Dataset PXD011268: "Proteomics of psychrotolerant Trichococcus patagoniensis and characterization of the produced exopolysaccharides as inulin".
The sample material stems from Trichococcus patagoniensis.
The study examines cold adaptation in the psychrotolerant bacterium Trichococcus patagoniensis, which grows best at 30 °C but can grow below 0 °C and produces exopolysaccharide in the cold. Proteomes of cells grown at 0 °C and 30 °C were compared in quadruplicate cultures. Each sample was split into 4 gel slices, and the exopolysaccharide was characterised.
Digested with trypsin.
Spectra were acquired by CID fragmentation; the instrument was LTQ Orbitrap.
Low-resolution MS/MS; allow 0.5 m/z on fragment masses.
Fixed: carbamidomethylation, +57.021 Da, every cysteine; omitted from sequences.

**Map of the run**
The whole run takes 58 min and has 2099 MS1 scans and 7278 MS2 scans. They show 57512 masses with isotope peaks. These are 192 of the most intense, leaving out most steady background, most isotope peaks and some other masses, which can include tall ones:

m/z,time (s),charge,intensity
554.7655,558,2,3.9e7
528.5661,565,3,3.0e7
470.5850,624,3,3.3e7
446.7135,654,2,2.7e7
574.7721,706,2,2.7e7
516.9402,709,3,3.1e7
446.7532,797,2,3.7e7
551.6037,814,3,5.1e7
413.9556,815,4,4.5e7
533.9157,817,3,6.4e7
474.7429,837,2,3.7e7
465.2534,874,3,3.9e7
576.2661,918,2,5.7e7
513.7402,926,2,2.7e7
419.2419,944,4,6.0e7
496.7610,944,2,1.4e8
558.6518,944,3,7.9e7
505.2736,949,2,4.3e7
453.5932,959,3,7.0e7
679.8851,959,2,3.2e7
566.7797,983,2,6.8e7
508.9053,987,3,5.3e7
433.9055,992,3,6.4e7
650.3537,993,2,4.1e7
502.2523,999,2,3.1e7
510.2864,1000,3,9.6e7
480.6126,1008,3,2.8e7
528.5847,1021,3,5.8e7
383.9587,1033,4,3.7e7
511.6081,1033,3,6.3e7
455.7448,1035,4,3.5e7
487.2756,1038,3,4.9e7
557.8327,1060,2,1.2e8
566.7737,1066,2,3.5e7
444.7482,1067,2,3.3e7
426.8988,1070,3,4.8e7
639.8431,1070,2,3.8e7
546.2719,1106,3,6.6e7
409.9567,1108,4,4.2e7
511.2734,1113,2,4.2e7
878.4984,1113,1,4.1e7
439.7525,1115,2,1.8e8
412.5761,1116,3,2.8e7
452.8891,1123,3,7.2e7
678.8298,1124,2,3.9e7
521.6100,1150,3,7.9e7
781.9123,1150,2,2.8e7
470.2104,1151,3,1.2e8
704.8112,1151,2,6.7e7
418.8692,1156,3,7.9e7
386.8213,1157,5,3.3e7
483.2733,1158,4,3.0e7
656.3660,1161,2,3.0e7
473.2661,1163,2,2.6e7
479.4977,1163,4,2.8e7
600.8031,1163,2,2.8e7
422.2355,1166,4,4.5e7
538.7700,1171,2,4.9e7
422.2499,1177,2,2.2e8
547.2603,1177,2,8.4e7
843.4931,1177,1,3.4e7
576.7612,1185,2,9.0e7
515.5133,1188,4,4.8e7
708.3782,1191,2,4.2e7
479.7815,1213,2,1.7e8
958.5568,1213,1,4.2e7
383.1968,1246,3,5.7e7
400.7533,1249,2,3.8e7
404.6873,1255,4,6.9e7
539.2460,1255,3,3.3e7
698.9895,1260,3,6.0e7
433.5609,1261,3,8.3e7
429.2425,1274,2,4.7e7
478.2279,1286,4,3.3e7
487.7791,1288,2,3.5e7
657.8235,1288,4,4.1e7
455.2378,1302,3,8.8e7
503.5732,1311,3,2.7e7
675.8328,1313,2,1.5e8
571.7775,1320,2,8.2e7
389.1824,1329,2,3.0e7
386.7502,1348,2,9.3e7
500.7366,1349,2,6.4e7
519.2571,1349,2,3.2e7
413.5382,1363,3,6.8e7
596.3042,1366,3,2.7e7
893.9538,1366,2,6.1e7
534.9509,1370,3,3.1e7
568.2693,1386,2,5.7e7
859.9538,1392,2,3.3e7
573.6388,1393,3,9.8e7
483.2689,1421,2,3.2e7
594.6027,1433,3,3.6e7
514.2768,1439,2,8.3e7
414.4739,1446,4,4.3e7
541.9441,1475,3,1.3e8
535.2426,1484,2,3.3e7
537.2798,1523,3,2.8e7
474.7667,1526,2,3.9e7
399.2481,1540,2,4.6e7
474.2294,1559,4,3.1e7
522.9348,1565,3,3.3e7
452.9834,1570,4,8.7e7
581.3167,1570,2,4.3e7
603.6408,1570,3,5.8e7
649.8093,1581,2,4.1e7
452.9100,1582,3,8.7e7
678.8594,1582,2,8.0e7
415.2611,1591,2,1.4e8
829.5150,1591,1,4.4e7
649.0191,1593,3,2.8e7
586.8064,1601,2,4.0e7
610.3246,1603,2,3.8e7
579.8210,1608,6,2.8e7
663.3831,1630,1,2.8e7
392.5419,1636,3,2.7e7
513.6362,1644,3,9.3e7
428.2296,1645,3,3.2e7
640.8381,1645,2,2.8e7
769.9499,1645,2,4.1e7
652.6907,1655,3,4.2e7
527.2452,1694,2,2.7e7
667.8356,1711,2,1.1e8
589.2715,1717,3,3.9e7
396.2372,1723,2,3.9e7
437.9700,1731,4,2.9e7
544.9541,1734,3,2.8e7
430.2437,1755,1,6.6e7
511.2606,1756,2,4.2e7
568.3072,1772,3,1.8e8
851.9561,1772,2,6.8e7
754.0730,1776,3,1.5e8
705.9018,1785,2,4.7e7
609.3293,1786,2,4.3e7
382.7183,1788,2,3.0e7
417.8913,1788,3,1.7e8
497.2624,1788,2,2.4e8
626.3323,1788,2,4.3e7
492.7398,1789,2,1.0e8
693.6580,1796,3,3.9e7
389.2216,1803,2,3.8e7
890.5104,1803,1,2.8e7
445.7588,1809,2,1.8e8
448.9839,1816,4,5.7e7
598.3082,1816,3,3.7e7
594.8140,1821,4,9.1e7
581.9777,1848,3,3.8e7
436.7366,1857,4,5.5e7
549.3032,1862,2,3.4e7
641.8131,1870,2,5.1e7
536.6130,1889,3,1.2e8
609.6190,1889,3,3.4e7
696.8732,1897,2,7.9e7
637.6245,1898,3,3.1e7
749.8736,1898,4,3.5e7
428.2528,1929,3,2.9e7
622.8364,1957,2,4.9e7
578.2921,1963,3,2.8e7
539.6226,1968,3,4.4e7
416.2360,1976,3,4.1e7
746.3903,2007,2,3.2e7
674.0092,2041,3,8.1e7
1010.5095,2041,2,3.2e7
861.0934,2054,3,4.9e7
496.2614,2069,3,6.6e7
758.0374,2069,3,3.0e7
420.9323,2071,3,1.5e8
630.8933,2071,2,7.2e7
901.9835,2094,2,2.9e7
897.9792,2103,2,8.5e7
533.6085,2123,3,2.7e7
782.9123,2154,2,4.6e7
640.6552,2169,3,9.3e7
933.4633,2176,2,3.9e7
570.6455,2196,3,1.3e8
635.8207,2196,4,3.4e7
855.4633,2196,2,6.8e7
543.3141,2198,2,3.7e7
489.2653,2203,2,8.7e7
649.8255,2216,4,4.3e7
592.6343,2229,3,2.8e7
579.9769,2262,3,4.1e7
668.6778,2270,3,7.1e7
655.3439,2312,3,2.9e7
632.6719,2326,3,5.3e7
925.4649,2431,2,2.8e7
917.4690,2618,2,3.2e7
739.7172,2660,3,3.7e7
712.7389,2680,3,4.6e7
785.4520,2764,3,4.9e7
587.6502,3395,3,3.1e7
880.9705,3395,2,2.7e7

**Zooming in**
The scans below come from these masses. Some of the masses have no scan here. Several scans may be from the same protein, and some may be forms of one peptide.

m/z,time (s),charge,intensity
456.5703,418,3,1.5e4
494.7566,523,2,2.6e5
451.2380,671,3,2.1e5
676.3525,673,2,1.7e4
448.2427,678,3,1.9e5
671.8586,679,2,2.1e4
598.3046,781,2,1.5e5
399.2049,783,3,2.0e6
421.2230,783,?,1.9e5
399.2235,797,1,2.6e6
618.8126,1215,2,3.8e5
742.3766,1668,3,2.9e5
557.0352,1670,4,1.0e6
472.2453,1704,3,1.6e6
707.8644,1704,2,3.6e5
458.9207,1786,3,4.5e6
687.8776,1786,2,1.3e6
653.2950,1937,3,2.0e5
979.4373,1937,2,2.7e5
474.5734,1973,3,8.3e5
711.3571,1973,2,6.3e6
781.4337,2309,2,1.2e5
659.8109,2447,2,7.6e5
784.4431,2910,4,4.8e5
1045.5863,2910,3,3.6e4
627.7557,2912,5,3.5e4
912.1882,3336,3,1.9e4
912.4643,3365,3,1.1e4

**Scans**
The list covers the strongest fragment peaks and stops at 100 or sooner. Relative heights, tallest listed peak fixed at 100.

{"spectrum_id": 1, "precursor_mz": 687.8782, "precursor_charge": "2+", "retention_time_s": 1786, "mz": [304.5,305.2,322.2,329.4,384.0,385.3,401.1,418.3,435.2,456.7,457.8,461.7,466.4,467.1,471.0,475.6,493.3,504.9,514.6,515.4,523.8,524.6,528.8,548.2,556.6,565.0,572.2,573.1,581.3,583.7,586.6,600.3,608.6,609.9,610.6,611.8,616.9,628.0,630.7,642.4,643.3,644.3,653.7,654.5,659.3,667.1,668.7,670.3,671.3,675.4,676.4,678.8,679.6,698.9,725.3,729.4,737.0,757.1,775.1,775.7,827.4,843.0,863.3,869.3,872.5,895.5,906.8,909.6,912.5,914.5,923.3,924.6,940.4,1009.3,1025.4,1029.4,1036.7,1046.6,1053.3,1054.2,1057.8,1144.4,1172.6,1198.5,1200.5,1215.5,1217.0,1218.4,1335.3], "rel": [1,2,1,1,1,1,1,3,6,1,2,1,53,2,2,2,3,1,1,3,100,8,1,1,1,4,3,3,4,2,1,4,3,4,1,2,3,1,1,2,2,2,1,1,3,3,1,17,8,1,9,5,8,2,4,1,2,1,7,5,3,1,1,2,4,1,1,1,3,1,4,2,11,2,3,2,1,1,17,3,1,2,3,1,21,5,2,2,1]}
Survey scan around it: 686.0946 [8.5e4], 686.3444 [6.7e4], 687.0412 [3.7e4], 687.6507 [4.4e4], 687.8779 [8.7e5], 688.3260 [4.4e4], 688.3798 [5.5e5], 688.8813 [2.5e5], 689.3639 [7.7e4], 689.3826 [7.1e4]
Peak identities: 435.2 = y3, 676.4 = y5, 466.4 = y7++, 523.8 = y8++, 581.3 = y9++, 616.9 = y10++, 600.3 = b6, 827.4 = b8, 940.4 = b9, 1053.3 = b10, 1200.5 = b11, 418.3 = y3-NH3, 659.3 = y5-NH3, 1215.5 = y10-NH3, 923.3 = b9-NH3, 912.5 = a9, 1025.4 = a10, 1172.6 = a11, 678.8 = parent-H2O++, 1054.2 = b10 iso1
Match: AAADDRVQIIFR
Est. probability: 99%
Other contenders: nothing close
Source protein: Alanine--tRNA ligase (alaS, A0A2T5IR94)

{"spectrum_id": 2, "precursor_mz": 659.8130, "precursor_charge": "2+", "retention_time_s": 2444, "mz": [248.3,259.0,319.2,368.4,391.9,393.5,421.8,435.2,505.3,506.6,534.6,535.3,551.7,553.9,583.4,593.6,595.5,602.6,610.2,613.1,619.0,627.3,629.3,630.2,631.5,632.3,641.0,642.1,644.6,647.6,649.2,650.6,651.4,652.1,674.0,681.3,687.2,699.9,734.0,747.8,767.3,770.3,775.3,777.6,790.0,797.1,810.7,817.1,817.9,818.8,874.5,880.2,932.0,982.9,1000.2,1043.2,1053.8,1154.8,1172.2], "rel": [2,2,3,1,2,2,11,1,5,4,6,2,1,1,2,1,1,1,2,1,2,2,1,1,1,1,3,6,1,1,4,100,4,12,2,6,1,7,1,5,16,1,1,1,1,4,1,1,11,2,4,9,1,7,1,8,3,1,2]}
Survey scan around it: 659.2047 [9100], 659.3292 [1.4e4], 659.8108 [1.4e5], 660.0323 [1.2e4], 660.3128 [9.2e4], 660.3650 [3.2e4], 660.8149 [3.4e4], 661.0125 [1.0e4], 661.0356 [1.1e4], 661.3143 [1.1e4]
Peak identities: 319.2 = y3, 505.3 = y4, 652.1 = y5, 767.3 = y6, 880.2 = y7, 1043.2 = y8, 259.0 = b2-NH3, 421.8 = b3-NH3, 649.2 = b5-H2O, 797.1 = b6-NH3, 650.6 = parent-H2O++
Match: QM[Oxidation]YLDFWATK
Est. probability: 99%
Other contenders: nothing close
Source protein: Alanine--tRNA ligase (alaS, A0A2T5IR94)

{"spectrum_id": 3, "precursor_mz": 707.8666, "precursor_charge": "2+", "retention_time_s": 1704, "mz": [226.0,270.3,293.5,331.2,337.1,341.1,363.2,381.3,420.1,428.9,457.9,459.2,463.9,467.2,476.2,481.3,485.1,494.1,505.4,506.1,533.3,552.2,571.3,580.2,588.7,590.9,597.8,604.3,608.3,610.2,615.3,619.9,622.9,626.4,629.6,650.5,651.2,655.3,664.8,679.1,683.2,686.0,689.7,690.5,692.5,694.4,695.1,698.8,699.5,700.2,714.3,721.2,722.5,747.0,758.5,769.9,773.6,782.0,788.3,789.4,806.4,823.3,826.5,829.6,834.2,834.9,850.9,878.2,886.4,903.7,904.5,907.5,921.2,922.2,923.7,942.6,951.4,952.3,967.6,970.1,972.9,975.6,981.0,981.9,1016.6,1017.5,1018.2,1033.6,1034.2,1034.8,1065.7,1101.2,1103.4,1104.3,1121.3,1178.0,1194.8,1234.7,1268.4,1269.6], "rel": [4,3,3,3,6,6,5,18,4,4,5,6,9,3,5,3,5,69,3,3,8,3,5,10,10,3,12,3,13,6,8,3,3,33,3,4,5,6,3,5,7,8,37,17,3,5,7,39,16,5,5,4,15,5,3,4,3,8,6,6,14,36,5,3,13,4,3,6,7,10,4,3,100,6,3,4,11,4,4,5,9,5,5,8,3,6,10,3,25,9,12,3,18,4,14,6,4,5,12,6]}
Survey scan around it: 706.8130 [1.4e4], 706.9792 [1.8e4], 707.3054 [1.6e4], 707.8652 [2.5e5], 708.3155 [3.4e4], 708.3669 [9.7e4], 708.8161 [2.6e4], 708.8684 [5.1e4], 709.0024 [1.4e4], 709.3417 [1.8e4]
Peak identities: 381.3 = y3, 494.1 = y4, 722.5 = y6, 823.3 = y7, 951.4 = y8, 1065.7 = y9, 533.3 = y9++, 597.8 = y10++, 626.4 = y11++, 463.9 = b4, 921.2 = b8, 1034.2 = b9, 1121.3 = b10, 1268.4 = b11, 588.7 = y10-H2O++, 788.3 = b7-H2O, 1103.4 = b10-H2O, 806.4 = b7 or y7-NH3, 698.8 = parent-H2O++, 922.2 = b8 iso1, 952.3 = y8 iso1
Match: YGENKTLDISFK
Est. probability: 99%
Other contenders: nothing close
Source protein: Alanine--tRNA ligase (alaS, A0A2T5IR94)

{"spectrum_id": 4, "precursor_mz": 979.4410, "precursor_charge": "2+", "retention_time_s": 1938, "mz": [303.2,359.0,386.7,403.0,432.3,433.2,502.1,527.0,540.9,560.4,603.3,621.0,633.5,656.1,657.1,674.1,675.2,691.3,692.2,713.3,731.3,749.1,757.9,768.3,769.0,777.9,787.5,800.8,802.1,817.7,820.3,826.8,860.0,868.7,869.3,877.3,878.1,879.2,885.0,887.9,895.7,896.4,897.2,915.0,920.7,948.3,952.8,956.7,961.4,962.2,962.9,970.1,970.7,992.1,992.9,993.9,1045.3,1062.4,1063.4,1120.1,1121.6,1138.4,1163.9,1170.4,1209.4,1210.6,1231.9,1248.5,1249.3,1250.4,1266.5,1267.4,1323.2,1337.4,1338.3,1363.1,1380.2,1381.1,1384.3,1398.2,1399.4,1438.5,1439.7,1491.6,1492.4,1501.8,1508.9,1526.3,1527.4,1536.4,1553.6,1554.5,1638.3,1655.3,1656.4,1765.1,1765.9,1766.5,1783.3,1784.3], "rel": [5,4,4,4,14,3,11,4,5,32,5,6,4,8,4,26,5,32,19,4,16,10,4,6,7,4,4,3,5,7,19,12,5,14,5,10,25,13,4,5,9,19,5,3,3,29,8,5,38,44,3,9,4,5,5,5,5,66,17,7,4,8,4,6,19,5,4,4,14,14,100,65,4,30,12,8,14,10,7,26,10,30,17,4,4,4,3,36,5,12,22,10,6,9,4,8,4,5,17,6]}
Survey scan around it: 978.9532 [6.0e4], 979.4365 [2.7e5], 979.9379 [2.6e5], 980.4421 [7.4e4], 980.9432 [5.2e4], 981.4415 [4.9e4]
Peak identities: 303.2 = y2, 432.3 = y3, 560.4 = y4, 691.3 = y5, 820.3 = y6, 948.3 = y7, 1062.4 = y8, 1209.4 = y9, 1266.5 = y10, 1337.4 = y11, 1438.5 = y12, 1553.6 = y13, 826.8 = y14++, 877.3 = y15++, 621.0 = b6, 749.1 = b8, 896.4 = b9, 1138.4 = b11, 1526.3 = b14, 1655.3 = b15, 1045.3 = y8-NH3, 1248.5 = y10-H2O, 502.1 = b5-H2O, 603.3 = b6-H2O, 731.3 = b8-H2O, 1766.5 = b16-NH3, 674.1 = b7-H2O or y5-NH3, 1249.3 = b12-H2O or y10-NH3, 970.1 = parent-H2O++, 433.2 = y3 iso1, 1063.4 = y8 iso1, 1210.6 = y9 iso1, 1338.3 = y11 iso1, 1527.4 = b14 iso1, 1554.5 = y13 iso1, 1656.4 = b15 iso1
Match: GFTVDTAGFNQEMQEQR
Est. probability: 99%
Other contenders: nothing close
Source protein: Alanine--tRNA ligase (alaS, A0A2T5IR94)

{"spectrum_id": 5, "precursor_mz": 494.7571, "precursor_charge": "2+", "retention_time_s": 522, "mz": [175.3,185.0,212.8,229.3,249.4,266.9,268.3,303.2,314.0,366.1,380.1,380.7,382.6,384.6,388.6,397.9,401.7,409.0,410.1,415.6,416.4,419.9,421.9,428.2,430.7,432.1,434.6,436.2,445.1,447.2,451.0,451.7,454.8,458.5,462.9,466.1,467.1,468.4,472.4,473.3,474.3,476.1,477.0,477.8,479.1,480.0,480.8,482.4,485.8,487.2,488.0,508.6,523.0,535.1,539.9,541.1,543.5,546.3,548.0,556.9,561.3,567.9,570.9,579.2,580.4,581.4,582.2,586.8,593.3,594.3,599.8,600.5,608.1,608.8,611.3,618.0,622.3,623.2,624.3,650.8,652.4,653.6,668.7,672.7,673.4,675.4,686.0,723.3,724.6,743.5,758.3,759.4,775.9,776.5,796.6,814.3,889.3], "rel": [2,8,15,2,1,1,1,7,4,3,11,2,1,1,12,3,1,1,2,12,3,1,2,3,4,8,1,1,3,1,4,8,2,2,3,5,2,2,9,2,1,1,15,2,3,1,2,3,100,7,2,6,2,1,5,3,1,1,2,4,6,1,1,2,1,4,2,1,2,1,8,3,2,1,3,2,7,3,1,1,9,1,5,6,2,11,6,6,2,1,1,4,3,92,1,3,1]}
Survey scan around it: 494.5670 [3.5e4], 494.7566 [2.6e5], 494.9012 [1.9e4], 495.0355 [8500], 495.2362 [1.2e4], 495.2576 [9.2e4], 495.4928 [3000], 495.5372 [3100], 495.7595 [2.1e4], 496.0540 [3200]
Peak identities: 303.2 = y2, 432.1 = y3, 561.3 = y4, 675.4 = y5, 776.5 = y6, 388.6 = y6++, 428.2 = b4, 814.3 = b7, 759.4 = y6-NH3, 185.0 = a2, 485.8 = parent-H2O++
Match: VITNEEQR
Est. probability: 99%
Other contenders: nothing close
Source protein: Alanine--tRNA ligase (alaS, A0A2T5IR94)

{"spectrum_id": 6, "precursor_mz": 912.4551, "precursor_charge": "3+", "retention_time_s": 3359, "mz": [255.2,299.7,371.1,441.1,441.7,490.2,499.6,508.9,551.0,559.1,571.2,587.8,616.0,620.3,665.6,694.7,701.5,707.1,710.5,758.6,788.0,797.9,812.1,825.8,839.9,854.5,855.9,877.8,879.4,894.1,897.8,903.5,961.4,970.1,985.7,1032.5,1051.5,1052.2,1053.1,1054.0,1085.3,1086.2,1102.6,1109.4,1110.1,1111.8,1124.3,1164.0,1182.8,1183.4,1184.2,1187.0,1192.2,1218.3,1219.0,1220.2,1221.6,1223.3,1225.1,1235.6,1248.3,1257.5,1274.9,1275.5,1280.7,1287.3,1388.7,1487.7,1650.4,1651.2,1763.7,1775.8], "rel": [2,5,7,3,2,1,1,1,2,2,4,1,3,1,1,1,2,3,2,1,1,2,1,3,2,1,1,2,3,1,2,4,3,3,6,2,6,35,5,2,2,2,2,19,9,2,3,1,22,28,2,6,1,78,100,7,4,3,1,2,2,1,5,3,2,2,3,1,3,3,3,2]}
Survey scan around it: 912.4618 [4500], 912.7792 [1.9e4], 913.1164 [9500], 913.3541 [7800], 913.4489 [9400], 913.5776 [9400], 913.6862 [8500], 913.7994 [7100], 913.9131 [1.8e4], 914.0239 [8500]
Peak identities: 961.4 = y8, 1124.3 = y9, 1287.3 = y10, 1388.7 = y11, 825.8 = y13++, 1763.7 = y14, 1052.2 = y17++, 1183.4 = y19++, 1219.0 = y20++, 371.1 = b3, 1085.3 = b9, 1109.4 = y18++ or b18++
Match: WLAFDPELLYVTYYPEDTDTKR
Est. probability: 99%
Other contenders: nothing close
Source protein: Alanine--tRNA ligase (alaS, A0A2T5IR94)

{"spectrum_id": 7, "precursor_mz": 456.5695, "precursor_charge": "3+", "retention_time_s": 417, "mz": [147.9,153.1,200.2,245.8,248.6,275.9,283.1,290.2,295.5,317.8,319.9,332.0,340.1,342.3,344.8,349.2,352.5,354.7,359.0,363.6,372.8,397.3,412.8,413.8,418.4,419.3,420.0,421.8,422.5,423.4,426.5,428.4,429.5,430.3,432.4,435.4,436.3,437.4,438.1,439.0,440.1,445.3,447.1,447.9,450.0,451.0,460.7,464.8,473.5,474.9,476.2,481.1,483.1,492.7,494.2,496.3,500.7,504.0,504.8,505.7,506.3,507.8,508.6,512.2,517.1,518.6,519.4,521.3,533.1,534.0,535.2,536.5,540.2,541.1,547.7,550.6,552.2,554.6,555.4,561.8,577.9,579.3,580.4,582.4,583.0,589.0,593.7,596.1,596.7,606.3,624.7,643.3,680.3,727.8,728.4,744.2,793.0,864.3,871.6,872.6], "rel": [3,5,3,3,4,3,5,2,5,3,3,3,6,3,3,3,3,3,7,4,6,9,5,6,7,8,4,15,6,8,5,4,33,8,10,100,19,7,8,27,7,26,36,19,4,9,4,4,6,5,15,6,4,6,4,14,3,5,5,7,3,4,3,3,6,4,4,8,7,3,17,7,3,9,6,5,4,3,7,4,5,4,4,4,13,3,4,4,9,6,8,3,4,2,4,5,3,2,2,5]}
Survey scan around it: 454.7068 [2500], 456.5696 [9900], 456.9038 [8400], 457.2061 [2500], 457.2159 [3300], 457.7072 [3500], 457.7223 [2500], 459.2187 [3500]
Peak identities: 643.3 = y5, 439.0 = b4, 496.3 = y4 or b5, 451.0 = parent-H2O+++, 440.1 = b4 iso1
Match: RAPNGQTM[Oxidation]HIAR
Est. probability: 95%
Other contenders: nothing close
Source protein: Alanine--tRNA ligase (alaS, A0A2T5IR94)

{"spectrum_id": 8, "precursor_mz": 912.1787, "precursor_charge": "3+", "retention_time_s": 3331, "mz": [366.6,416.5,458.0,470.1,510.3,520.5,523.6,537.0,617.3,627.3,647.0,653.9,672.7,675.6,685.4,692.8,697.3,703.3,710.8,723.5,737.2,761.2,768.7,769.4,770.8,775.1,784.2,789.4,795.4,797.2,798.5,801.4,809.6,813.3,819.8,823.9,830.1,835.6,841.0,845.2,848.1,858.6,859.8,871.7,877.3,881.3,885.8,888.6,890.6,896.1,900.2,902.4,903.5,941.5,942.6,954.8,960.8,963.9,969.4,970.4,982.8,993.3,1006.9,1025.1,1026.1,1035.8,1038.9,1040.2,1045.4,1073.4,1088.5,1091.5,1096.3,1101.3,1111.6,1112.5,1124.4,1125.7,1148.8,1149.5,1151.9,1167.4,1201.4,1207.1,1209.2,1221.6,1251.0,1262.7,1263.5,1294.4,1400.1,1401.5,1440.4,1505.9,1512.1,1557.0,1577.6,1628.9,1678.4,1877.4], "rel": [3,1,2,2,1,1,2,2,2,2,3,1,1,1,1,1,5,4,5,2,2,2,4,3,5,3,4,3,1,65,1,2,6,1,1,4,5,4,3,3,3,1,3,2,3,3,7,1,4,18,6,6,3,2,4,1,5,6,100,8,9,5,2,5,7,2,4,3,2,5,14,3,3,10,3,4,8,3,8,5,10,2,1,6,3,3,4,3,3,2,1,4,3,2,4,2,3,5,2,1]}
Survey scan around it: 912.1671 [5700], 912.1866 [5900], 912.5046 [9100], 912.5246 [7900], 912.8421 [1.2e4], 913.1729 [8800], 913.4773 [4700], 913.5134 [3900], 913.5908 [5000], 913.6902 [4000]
Peak identities: 789.4 = y8, 902.4 = y9, 1088.5 = y10, 969.4 = y18++, 1026.1 = y19++, 797.2 = b8, 993.3 = b10, 710.8 = b14++, 823.9 = b16++, 1151.9 = b22++, 903.5 = y9 iso1
Match: VEPSASLIPVNDPTLLWINSGVATLK
Est. probability: 90%
Other contenders: nothing close
Source protein: Alanine--tRNA ligase (alaS, A0A2T5IR94)

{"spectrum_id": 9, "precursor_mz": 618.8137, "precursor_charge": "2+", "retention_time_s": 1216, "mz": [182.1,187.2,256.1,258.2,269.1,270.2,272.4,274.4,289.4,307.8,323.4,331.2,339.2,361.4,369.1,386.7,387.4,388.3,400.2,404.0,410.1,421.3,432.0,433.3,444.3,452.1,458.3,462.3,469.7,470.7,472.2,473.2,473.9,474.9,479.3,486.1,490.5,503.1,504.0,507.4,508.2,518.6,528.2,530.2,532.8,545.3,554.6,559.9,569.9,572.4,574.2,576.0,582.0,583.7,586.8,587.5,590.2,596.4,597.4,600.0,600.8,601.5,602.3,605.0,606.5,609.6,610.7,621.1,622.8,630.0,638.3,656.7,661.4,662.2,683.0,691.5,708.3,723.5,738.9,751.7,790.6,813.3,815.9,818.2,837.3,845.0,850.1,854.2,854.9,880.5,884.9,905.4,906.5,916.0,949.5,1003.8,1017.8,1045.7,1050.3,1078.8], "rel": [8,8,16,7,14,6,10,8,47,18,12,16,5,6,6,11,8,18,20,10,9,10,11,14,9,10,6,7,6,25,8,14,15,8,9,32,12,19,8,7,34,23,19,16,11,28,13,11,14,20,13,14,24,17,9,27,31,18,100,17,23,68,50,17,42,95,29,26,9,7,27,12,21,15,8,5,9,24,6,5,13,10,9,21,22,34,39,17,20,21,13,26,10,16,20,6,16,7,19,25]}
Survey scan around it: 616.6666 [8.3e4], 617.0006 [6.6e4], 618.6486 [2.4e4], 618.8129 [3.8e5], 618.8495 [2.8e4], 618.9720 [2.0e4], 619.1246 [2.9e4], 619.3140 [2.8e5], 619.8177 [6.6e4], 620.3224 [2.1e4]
Peak identities: 479.3 = y4, 850.1 = y8, 949.5 = y9, 590.2 = y11++, 486.1 = b5, 462.3 = y4-NH3, 369.1 = b4-H2O, 854.2 = b9-H2O, 458.3 = a5, 609.6 = parent-H2O++
Match: GETVVNGTNAFK
Est. probability: 60%
Other contenders: nothing close
Source protein: Alanine--tRNA ligase (alaS, A0A2T5IR94), if the peptide is right

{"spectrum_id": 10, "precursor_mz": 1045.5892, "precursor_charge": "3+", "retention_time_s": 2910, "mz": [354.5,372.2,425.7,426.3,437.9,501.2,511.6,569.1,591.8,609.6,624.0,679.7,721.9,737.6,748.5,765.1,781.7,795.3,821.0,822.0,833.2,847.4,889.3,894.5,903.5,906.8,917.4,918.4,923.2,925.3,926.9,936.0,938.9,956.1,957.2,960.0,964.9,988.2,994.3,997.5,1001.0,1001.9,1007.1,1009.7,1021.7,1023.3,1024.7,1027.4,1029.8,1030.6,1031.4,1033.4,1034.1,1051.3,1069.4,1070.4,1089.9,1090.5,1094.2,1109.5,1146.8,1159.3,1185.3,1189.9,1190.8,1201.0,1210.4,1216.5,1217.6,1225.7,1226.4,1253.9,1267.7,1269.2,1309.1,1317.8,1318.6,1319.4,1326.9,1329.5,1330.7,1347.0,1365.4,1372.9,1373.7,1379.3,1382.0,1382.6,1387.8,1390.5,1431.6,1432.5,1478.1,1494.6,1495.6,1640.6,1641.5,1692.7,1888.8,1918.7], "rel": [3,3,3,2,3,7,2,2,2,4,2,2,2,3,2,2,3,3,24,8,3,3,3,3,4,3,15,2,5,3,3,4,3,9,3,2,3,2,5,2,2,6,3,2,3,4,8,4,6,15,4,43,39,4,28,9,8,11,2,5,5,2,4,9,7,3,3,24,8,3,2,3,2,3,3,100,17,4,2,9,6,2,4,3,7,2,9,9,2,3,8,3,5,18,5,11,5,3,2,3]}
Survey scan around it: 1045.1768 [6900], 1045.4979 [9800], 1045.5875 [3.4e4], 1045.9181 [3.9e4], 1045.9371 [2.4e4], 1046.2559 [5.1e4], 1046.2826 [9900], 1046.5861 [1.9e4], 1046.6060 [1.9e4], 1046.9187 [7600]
Peak identities: 917.4 = y9, 1030.6 = y10, 1216.5 = y11, 1329.5 = y12, 1640.6 = y15, 821.0 = y15++, 1033.4 = y19++, 1090.5 = y20++, 1189.9 = y22++, 1225.7 = y23++, 1269.2 = y24++, 1317.8 = y25++, 1382.6 = y26++, 372.2 = b4, 501.2 = b5, 956.1 = b10, 1069.4 = b11, 1494.6 = b15, 1692.7 = b17, 903.5 = b18++, 960.0 = b19++, 1109.5 = b21++, 918.4 = y9 iso1, 957.2 = b10 iso1, 1031.4 = y10 iso1, 1070.4 = b11 iso1, 1217.6 = y11 iso1, 1330.7 = y12 iso1, 1641.5 = y15 iso1
Match: GSKVEPSASLIPVNDPTLLWINSGVATLKK
Est. probability: 99%
Other contenders: nothing close
Source protein: Alanine--tRNA ligase (alaS, A0A2T5IR94)

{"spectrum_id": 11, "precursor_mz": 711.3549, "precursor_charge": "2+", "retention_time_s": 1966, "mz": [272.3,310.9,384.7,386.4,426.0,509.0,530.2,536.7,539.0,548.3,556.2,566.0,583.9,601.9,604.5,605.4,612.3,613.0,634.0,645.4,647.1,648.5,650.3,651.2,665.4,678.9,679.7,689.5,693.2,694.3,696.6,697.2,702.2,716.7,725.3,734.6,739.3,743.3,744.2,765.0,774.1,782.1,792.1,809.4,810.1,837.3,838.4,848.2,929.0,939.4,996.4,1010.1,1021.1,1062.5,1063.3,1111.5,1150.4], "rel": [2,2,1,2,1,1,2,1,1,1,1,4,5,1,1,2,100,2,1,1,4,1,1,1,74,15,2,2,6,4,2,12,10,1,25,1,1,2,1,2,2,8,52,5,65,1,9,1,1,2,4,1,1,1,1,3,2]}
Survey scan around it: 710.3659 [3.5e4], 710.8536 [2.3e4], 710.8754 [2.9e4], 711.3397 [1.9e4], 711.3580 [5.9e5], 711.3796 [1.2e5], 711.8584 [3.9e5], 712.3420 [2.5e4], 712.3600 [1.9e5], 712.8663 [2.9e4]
Peak identities: 612.3 = y5, 725.3 = y6, 838.4 = y7, 939.4 = y8, 996.4 = y9, 1111.5 = y10, 697.2 = b6, 1150.4 = b10, 566.0 = b5-H2O, 702.2 = parent-H2O++
Match: YFDGTLIPENPR
Est. probability: 99%
Other contenders: nothing close
Source protein: Alanine--tRNA ligase (alaS, A0A2T5IR94)

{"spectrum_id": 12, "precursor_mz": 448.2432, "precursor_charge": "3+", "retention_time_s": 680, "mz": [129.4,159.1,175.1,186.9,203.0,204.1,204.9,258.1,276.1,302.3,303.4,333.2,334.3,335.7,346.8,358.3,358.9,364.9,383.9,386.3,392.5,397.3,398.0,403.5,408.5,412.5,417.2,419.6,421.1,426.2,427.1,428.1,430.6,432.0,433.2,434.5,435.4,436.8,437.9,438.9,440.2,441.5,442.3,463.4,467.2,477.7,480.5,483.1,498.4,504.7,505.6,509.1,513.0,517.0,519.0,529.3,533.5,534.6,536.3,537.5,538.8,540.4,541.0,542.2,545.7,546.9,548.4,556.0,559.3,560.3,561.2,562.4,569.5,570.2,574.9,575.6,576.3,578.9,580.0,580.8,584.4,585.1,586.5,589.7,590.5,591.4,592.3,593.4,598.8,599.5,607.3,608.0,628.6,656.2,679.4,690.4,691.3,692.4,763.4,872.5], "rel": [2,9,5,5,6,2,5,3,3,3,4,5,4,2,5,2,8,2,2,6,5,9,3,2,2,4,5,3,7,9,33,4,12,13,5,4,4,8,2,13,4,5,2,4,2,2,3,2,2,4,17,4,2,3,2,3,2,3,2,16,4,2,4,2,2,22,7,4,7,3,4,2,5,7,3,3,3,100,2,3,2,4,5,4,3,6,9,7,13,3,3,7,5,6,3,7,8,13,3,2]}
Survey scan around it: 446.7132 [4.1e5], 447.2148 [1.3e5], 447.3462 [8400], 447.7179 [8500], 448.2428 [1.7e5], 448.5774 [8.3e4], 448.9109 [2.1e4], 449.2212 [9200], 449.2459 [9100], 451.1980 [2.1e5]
Peak identities: 276.1 = y2, 559.3 = y5, 872.5 = y8, 505.6 = y9++, 578.9 = y10++, 598.8 = b11++, 159.1 = a2, 560.3 = y5 iso1
Match: SVM[Oxidation]HGQKLGIEK
Est. probability: 99%
Other contenders: nothing close
Source protein: Alanine--tRNA ligase (alaS, A0A2T5IR94)

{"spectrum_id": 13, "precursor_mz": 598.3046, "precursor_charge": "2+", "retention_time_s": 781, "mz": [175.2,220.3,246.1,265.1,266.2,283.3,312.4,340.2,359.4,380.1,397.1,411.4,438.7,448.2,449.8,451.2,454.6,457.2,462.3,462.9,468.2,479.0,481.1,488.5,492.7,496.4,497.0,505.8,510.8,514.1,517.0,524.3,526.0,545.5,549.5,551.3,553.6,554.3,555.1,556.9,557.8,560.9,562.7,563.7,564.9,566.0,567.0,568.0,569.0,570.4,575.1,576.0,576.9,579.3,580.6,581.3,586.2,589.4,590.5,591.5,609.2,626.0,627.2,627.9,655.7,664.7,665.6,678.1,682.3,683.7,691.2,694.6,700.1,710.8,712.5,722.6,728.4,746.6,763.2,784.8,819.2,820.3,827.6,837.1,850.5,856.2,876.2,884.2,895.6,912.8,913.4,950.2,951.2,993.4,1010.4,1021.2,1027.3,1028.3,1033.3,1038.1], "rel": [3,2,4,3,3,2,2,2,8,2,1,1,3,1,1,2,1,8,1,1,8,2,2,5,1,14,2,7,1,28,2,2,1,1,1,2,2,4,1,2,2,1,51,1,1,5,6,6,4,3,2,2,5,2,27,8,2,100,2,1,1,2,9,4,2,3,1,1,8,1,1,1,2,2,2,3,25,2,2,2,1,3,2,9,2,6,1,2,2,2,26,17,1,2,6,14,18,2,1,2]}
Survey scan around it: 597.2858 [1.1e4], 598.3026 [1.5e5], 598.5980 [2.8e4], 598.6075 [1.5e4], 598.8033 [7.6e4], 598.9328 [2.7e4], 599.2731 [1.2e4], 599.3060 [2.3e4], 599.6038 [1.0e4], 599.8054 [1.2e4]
Peak identities: 246.1 = y2, 359.4 = y3, 496.4 = y4, 627.2 = y5, 728.4 = y6, 856.2 = y7, 913.4 = y8, 457.2 = y8++, 1027.3 = y9, 514.1 = y9++, 562.7 = y10++, 340.2 = b4, 468.2 = b5, 700.1 = b7, 837.1 = b8, 950.2 = b9, 1021.2 = b10, 1010.4 = y9-NH3, 265.1 = b3-H2O, 266.2 = b3-NH3, 451.2 = b5-NH3, 682.3 = b7-H2O, 820.3 = b8-NH3, 589.4 = parent-H2O++, 951.2 = b9 iso1, 1028.3 = y9 iso1
Match: APNGQTMHIAR
Est. probability: 99%
Other contenders: nothing close
Source protein: Alanine--tRNA ligase (alaS, A0A2T5IR94)

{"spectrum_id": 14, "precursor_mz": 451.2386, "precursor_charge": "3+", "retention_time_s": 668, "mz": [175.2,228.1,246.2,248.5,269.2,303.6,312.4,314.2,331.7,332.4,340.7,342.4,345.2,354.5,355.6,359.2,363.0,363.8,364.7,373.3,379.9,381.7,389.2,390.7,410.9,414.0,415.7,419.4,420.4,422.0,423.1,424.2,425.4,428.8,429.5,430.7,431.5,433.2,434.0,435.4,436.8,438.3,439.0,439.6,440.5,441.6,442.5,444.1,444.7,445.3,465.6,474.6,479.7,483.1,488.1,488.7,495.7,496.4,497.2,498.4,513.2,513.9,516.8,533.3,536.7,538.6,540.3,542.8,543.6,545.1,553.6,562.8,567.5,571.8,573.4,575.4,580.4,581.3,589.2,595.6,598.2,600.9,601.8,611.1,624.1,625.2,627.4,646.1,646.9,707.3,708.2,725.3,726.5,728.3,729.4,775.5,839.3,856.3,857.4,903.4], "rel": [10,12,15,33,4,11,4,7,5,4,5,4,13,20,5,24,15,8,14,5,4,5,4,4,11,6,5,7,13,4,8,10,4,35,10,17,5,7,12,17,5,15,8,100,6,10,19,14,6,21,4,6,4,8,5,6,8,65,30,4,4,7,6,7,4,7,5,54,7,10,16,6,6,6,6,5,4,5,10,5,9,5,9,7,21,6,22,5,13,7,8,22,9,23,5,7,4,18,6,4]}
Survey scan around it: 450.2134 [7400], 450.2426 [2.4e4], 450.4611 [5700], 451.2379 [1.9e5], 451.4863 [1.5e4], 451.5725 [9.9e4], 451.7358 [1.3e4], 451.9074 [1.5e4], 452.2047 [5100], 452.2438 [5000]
Compared with scan 13, this peptide measures about 156.10 Da heavier. Shared peaks include that scan's y2, y3, y4, y5 and y6. Moved by the same mass: that scan's b5 to 624.1 (b6 here).
Peak identities: 175.2 = y1, 246.2 = y2, 359.2 = y3, 496.4 = y4, 627.4 = y5, 728.3 = y6, 364.7 = y6++, 598.2 = y11++, 228.1 = b2, 624.1 = b6, 725.3 = b7, 363.0 = b7++, 248.5 = b5++ or y4++, 428.8 = y7++ or b8++, 553.6 = b10++ or y10-H2O++, 589.2 = b11++ or y11-H2O++, 856.3 = b8 or y7, 445.3 = parent-H2O+++, 625.2 = b6 iso1, 726.5 = b7 iso1, 729.4 = y6 iso1
Match: RAPNGQTMHIAR
Est. probability: 99%
Other contenders: nothing close
Source protein: Alanine--tRNA ligase (alaS, A0A2T5IR94)

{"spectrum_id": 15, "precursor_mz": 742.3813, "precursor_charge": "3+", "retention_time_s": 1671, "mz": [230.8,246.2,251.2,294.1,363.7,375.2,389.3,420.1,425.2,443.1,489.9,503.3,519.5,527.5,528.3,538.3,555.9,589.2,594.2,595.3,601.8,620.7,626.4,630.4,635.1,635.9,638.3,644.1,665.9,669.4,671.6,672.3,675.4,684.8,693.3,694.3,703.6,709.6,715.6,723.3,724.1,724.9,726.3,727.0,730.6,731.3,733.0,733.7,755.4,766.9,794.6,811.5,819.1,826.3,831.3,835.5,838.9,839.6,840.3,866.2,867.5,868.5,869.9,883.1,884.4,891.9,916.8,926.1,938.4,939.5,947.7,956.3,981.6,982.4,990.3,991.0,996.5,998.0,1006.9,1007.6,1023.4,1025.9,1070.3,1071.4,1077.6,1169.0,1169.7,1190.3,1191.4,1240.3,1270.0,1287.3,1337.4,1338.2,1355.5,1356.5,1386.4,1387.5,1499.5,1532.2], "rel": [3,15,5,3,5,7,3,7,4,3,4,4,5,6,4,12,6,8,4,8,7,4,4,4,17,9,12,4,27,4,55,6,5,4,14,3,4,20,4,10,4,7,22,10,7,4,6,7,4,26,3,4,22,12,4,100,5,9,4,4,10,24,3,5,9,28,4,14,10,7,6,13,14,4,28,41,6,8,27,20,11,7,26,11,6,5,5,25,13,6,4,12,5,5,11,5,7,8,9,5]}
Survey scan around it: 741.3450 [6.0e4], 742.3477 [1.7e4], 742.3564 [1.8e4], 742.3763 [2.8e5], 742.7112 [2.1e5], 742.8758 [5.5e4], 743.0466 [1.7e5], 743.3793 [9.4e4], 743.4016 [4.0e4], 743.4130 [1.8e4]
Peak identities: 246.2 = y2, 375.2 = y3, 589.2 = y5, 726.3 = y6, 839.6 = y7, 938.4 = y8, 601.8 = y10++, 723.3 = y12++, 766.9 = y13++, 835.5 = y14++, 891.9 = y15++, 956.3 = y16++, 638.3 = y16+++, 1006.9 = y17++, 671.6 = y17+++, 709.6 = y18+++, 443.1 = b4, 693.3 = b6, 1023.4 = b9, 1287.3 = b11, 1499.5 = b13, 819.1 = b14++, 868.5 = b15++, 926.1 = b16++, 991.0 = b17++, 826.3 = y14-H2O++, 998.0 = y17-H2O++, 425.2 = b4-H2O, 538.3 = b5-H2O, 981.6 = b17-H2O++, 694.3 = b6 iso1, 939.5 = y8 iso1
Match: VLTEIHSNETYVLHVDEAR
Est. probability: 99%
Other contenders: nothing close
Source protein: Alanine--tRNA ligase (alaS, A0A2T5IR94)

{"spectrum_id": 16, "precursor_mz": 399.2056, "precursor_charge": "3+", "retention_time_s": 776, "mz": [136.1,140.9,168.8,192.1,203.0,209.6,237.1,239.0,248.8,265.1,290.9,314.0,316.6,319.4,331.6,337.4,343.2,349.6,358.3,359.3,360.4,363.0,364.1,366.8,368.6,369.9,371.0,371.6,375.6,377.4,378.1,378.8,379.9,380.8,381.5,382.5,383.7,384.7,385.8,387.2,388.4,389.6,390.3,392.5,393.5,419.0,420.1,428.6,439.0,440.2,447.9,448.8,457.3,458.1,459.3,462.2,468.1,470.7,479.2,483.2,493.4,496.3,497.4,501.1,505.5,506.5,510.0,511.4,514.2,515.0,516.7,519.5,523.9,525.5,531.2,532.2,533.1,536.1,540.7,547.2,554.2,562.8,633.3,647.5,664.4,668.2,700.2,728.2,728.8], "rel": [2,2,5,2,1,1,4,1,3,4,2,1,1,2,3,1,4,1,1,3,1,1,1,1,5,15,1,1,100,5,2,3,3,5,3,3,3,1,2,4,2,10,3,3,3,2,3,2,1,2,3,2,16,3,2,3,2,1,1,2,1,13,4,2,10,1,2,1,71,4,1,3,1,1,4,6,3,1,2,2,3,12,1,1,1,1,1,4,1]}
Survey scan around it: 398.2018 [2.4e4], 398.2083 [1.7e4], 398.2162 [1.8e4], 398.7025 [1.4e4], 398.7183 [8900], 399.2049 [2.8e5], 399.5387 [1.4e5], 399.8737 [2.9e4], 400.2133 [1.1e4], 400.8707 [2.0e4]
Same neutral mass as scan 13, at another charge and at about the same time. The peaks in common include scan 13's y3, y4, y8++, y9++ and y10++.
Peak identities: 359.3 = y3, 496.3 = y4, 457.3 = y8++, 514.2 = y9++, 562.8 = y10++, 375.6 = y10+++, 505.5 = y9-H2O++, 265.1 = b3-H2O, 369.9 = y10-H2O+++ or y10-NH3+++, 497.4 = y4 iso1
Match: APNGQTMHIAR
Est. probability: 99%
Other contenders: nothing close
Source protein: Alanine--tRNA ligase (alaS, A0A2T5IR94)

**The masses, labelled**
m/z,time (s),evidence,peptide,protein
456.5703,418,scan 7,RAPNGQTM[Oxidation]HIAR,alaS
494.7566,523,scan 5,VITNEEQR,alaS
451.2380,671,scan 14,RAPNGQTMHIAR,alaS
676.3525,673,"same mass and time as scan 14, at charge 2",RAPNGQTMHIAR,alaS
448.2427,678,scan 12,SVM[Oxidation]HGQKLGIEK,alaS
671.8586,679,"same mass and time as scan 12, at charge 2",SVM[Oxidation]HGQKLGIEK,alaS
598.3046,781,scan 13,APNGQTMHIAR,alaS
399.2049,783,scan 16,APNGQTMHIAR,alaS
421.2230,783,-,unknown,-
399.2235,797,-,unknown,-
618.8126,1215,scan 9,GETVVNGTNAFK (uncertain),"alaS, if the peptide is right"
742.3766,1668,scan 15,VLTEIHSNETYVLHVDEAR,alaS
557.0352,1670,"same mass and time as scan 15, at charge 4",VLTEIHSNETYVLHVDEAR,alaS
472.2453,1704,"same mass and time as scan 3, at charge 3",YGENKTLDISFK,alaS
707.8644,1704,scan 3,YGENKTLDISFK,alaS
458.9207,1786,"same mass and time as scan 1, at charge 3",AAADDRVQIIFR,alaS
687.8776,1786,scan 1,AAADDRVQIIFR,alaS
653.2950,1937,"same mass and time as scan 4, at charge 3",GFTVDTAGFNQEMQEQR,alaS
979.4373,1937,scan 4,GFTVDTAGFNQEMQEQR,alaS
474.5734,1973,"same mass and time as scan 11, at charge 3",YFDGTLIPENPR,alaS
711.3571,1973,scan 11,YFDGTLIPENPR,alaS
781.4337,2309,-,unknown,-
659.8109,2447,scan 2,QM[Oxidation]YLDFWATK,alaS
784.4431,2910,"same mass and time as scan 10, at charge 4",GSKVEPSASLIPVNDPTLLWINSGVATLKK,alaS
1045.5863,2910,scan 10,GSKVEPSASLIPVNDPTLLWINSGVATLKK,alaS
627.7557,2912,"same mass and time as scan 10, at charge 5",GSKVEPSASLIPVNDPTLLWINSGVATLKK,alaS
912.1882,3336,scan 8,VEPSASLIPVNDPTLLWINSGVATLK,alaS
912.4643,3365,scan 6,WLAFDPELLYVTYYPEDTDTKR,alaS

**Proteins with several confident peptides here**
- Scans 1, 2, 3, 4, 5, 6, 7, 8, 10, 11, 12, 13, 14, 15 and 16: 13 peptides of Alanine--tRNA ligase (alaS, A0A2T5IR94). These scans cover residues 11-62, 117-138, 267-278, 313-324, 355-362, 416-432, 486-497 and 531-561 of its 883 residues. Scan 9 may belong here too.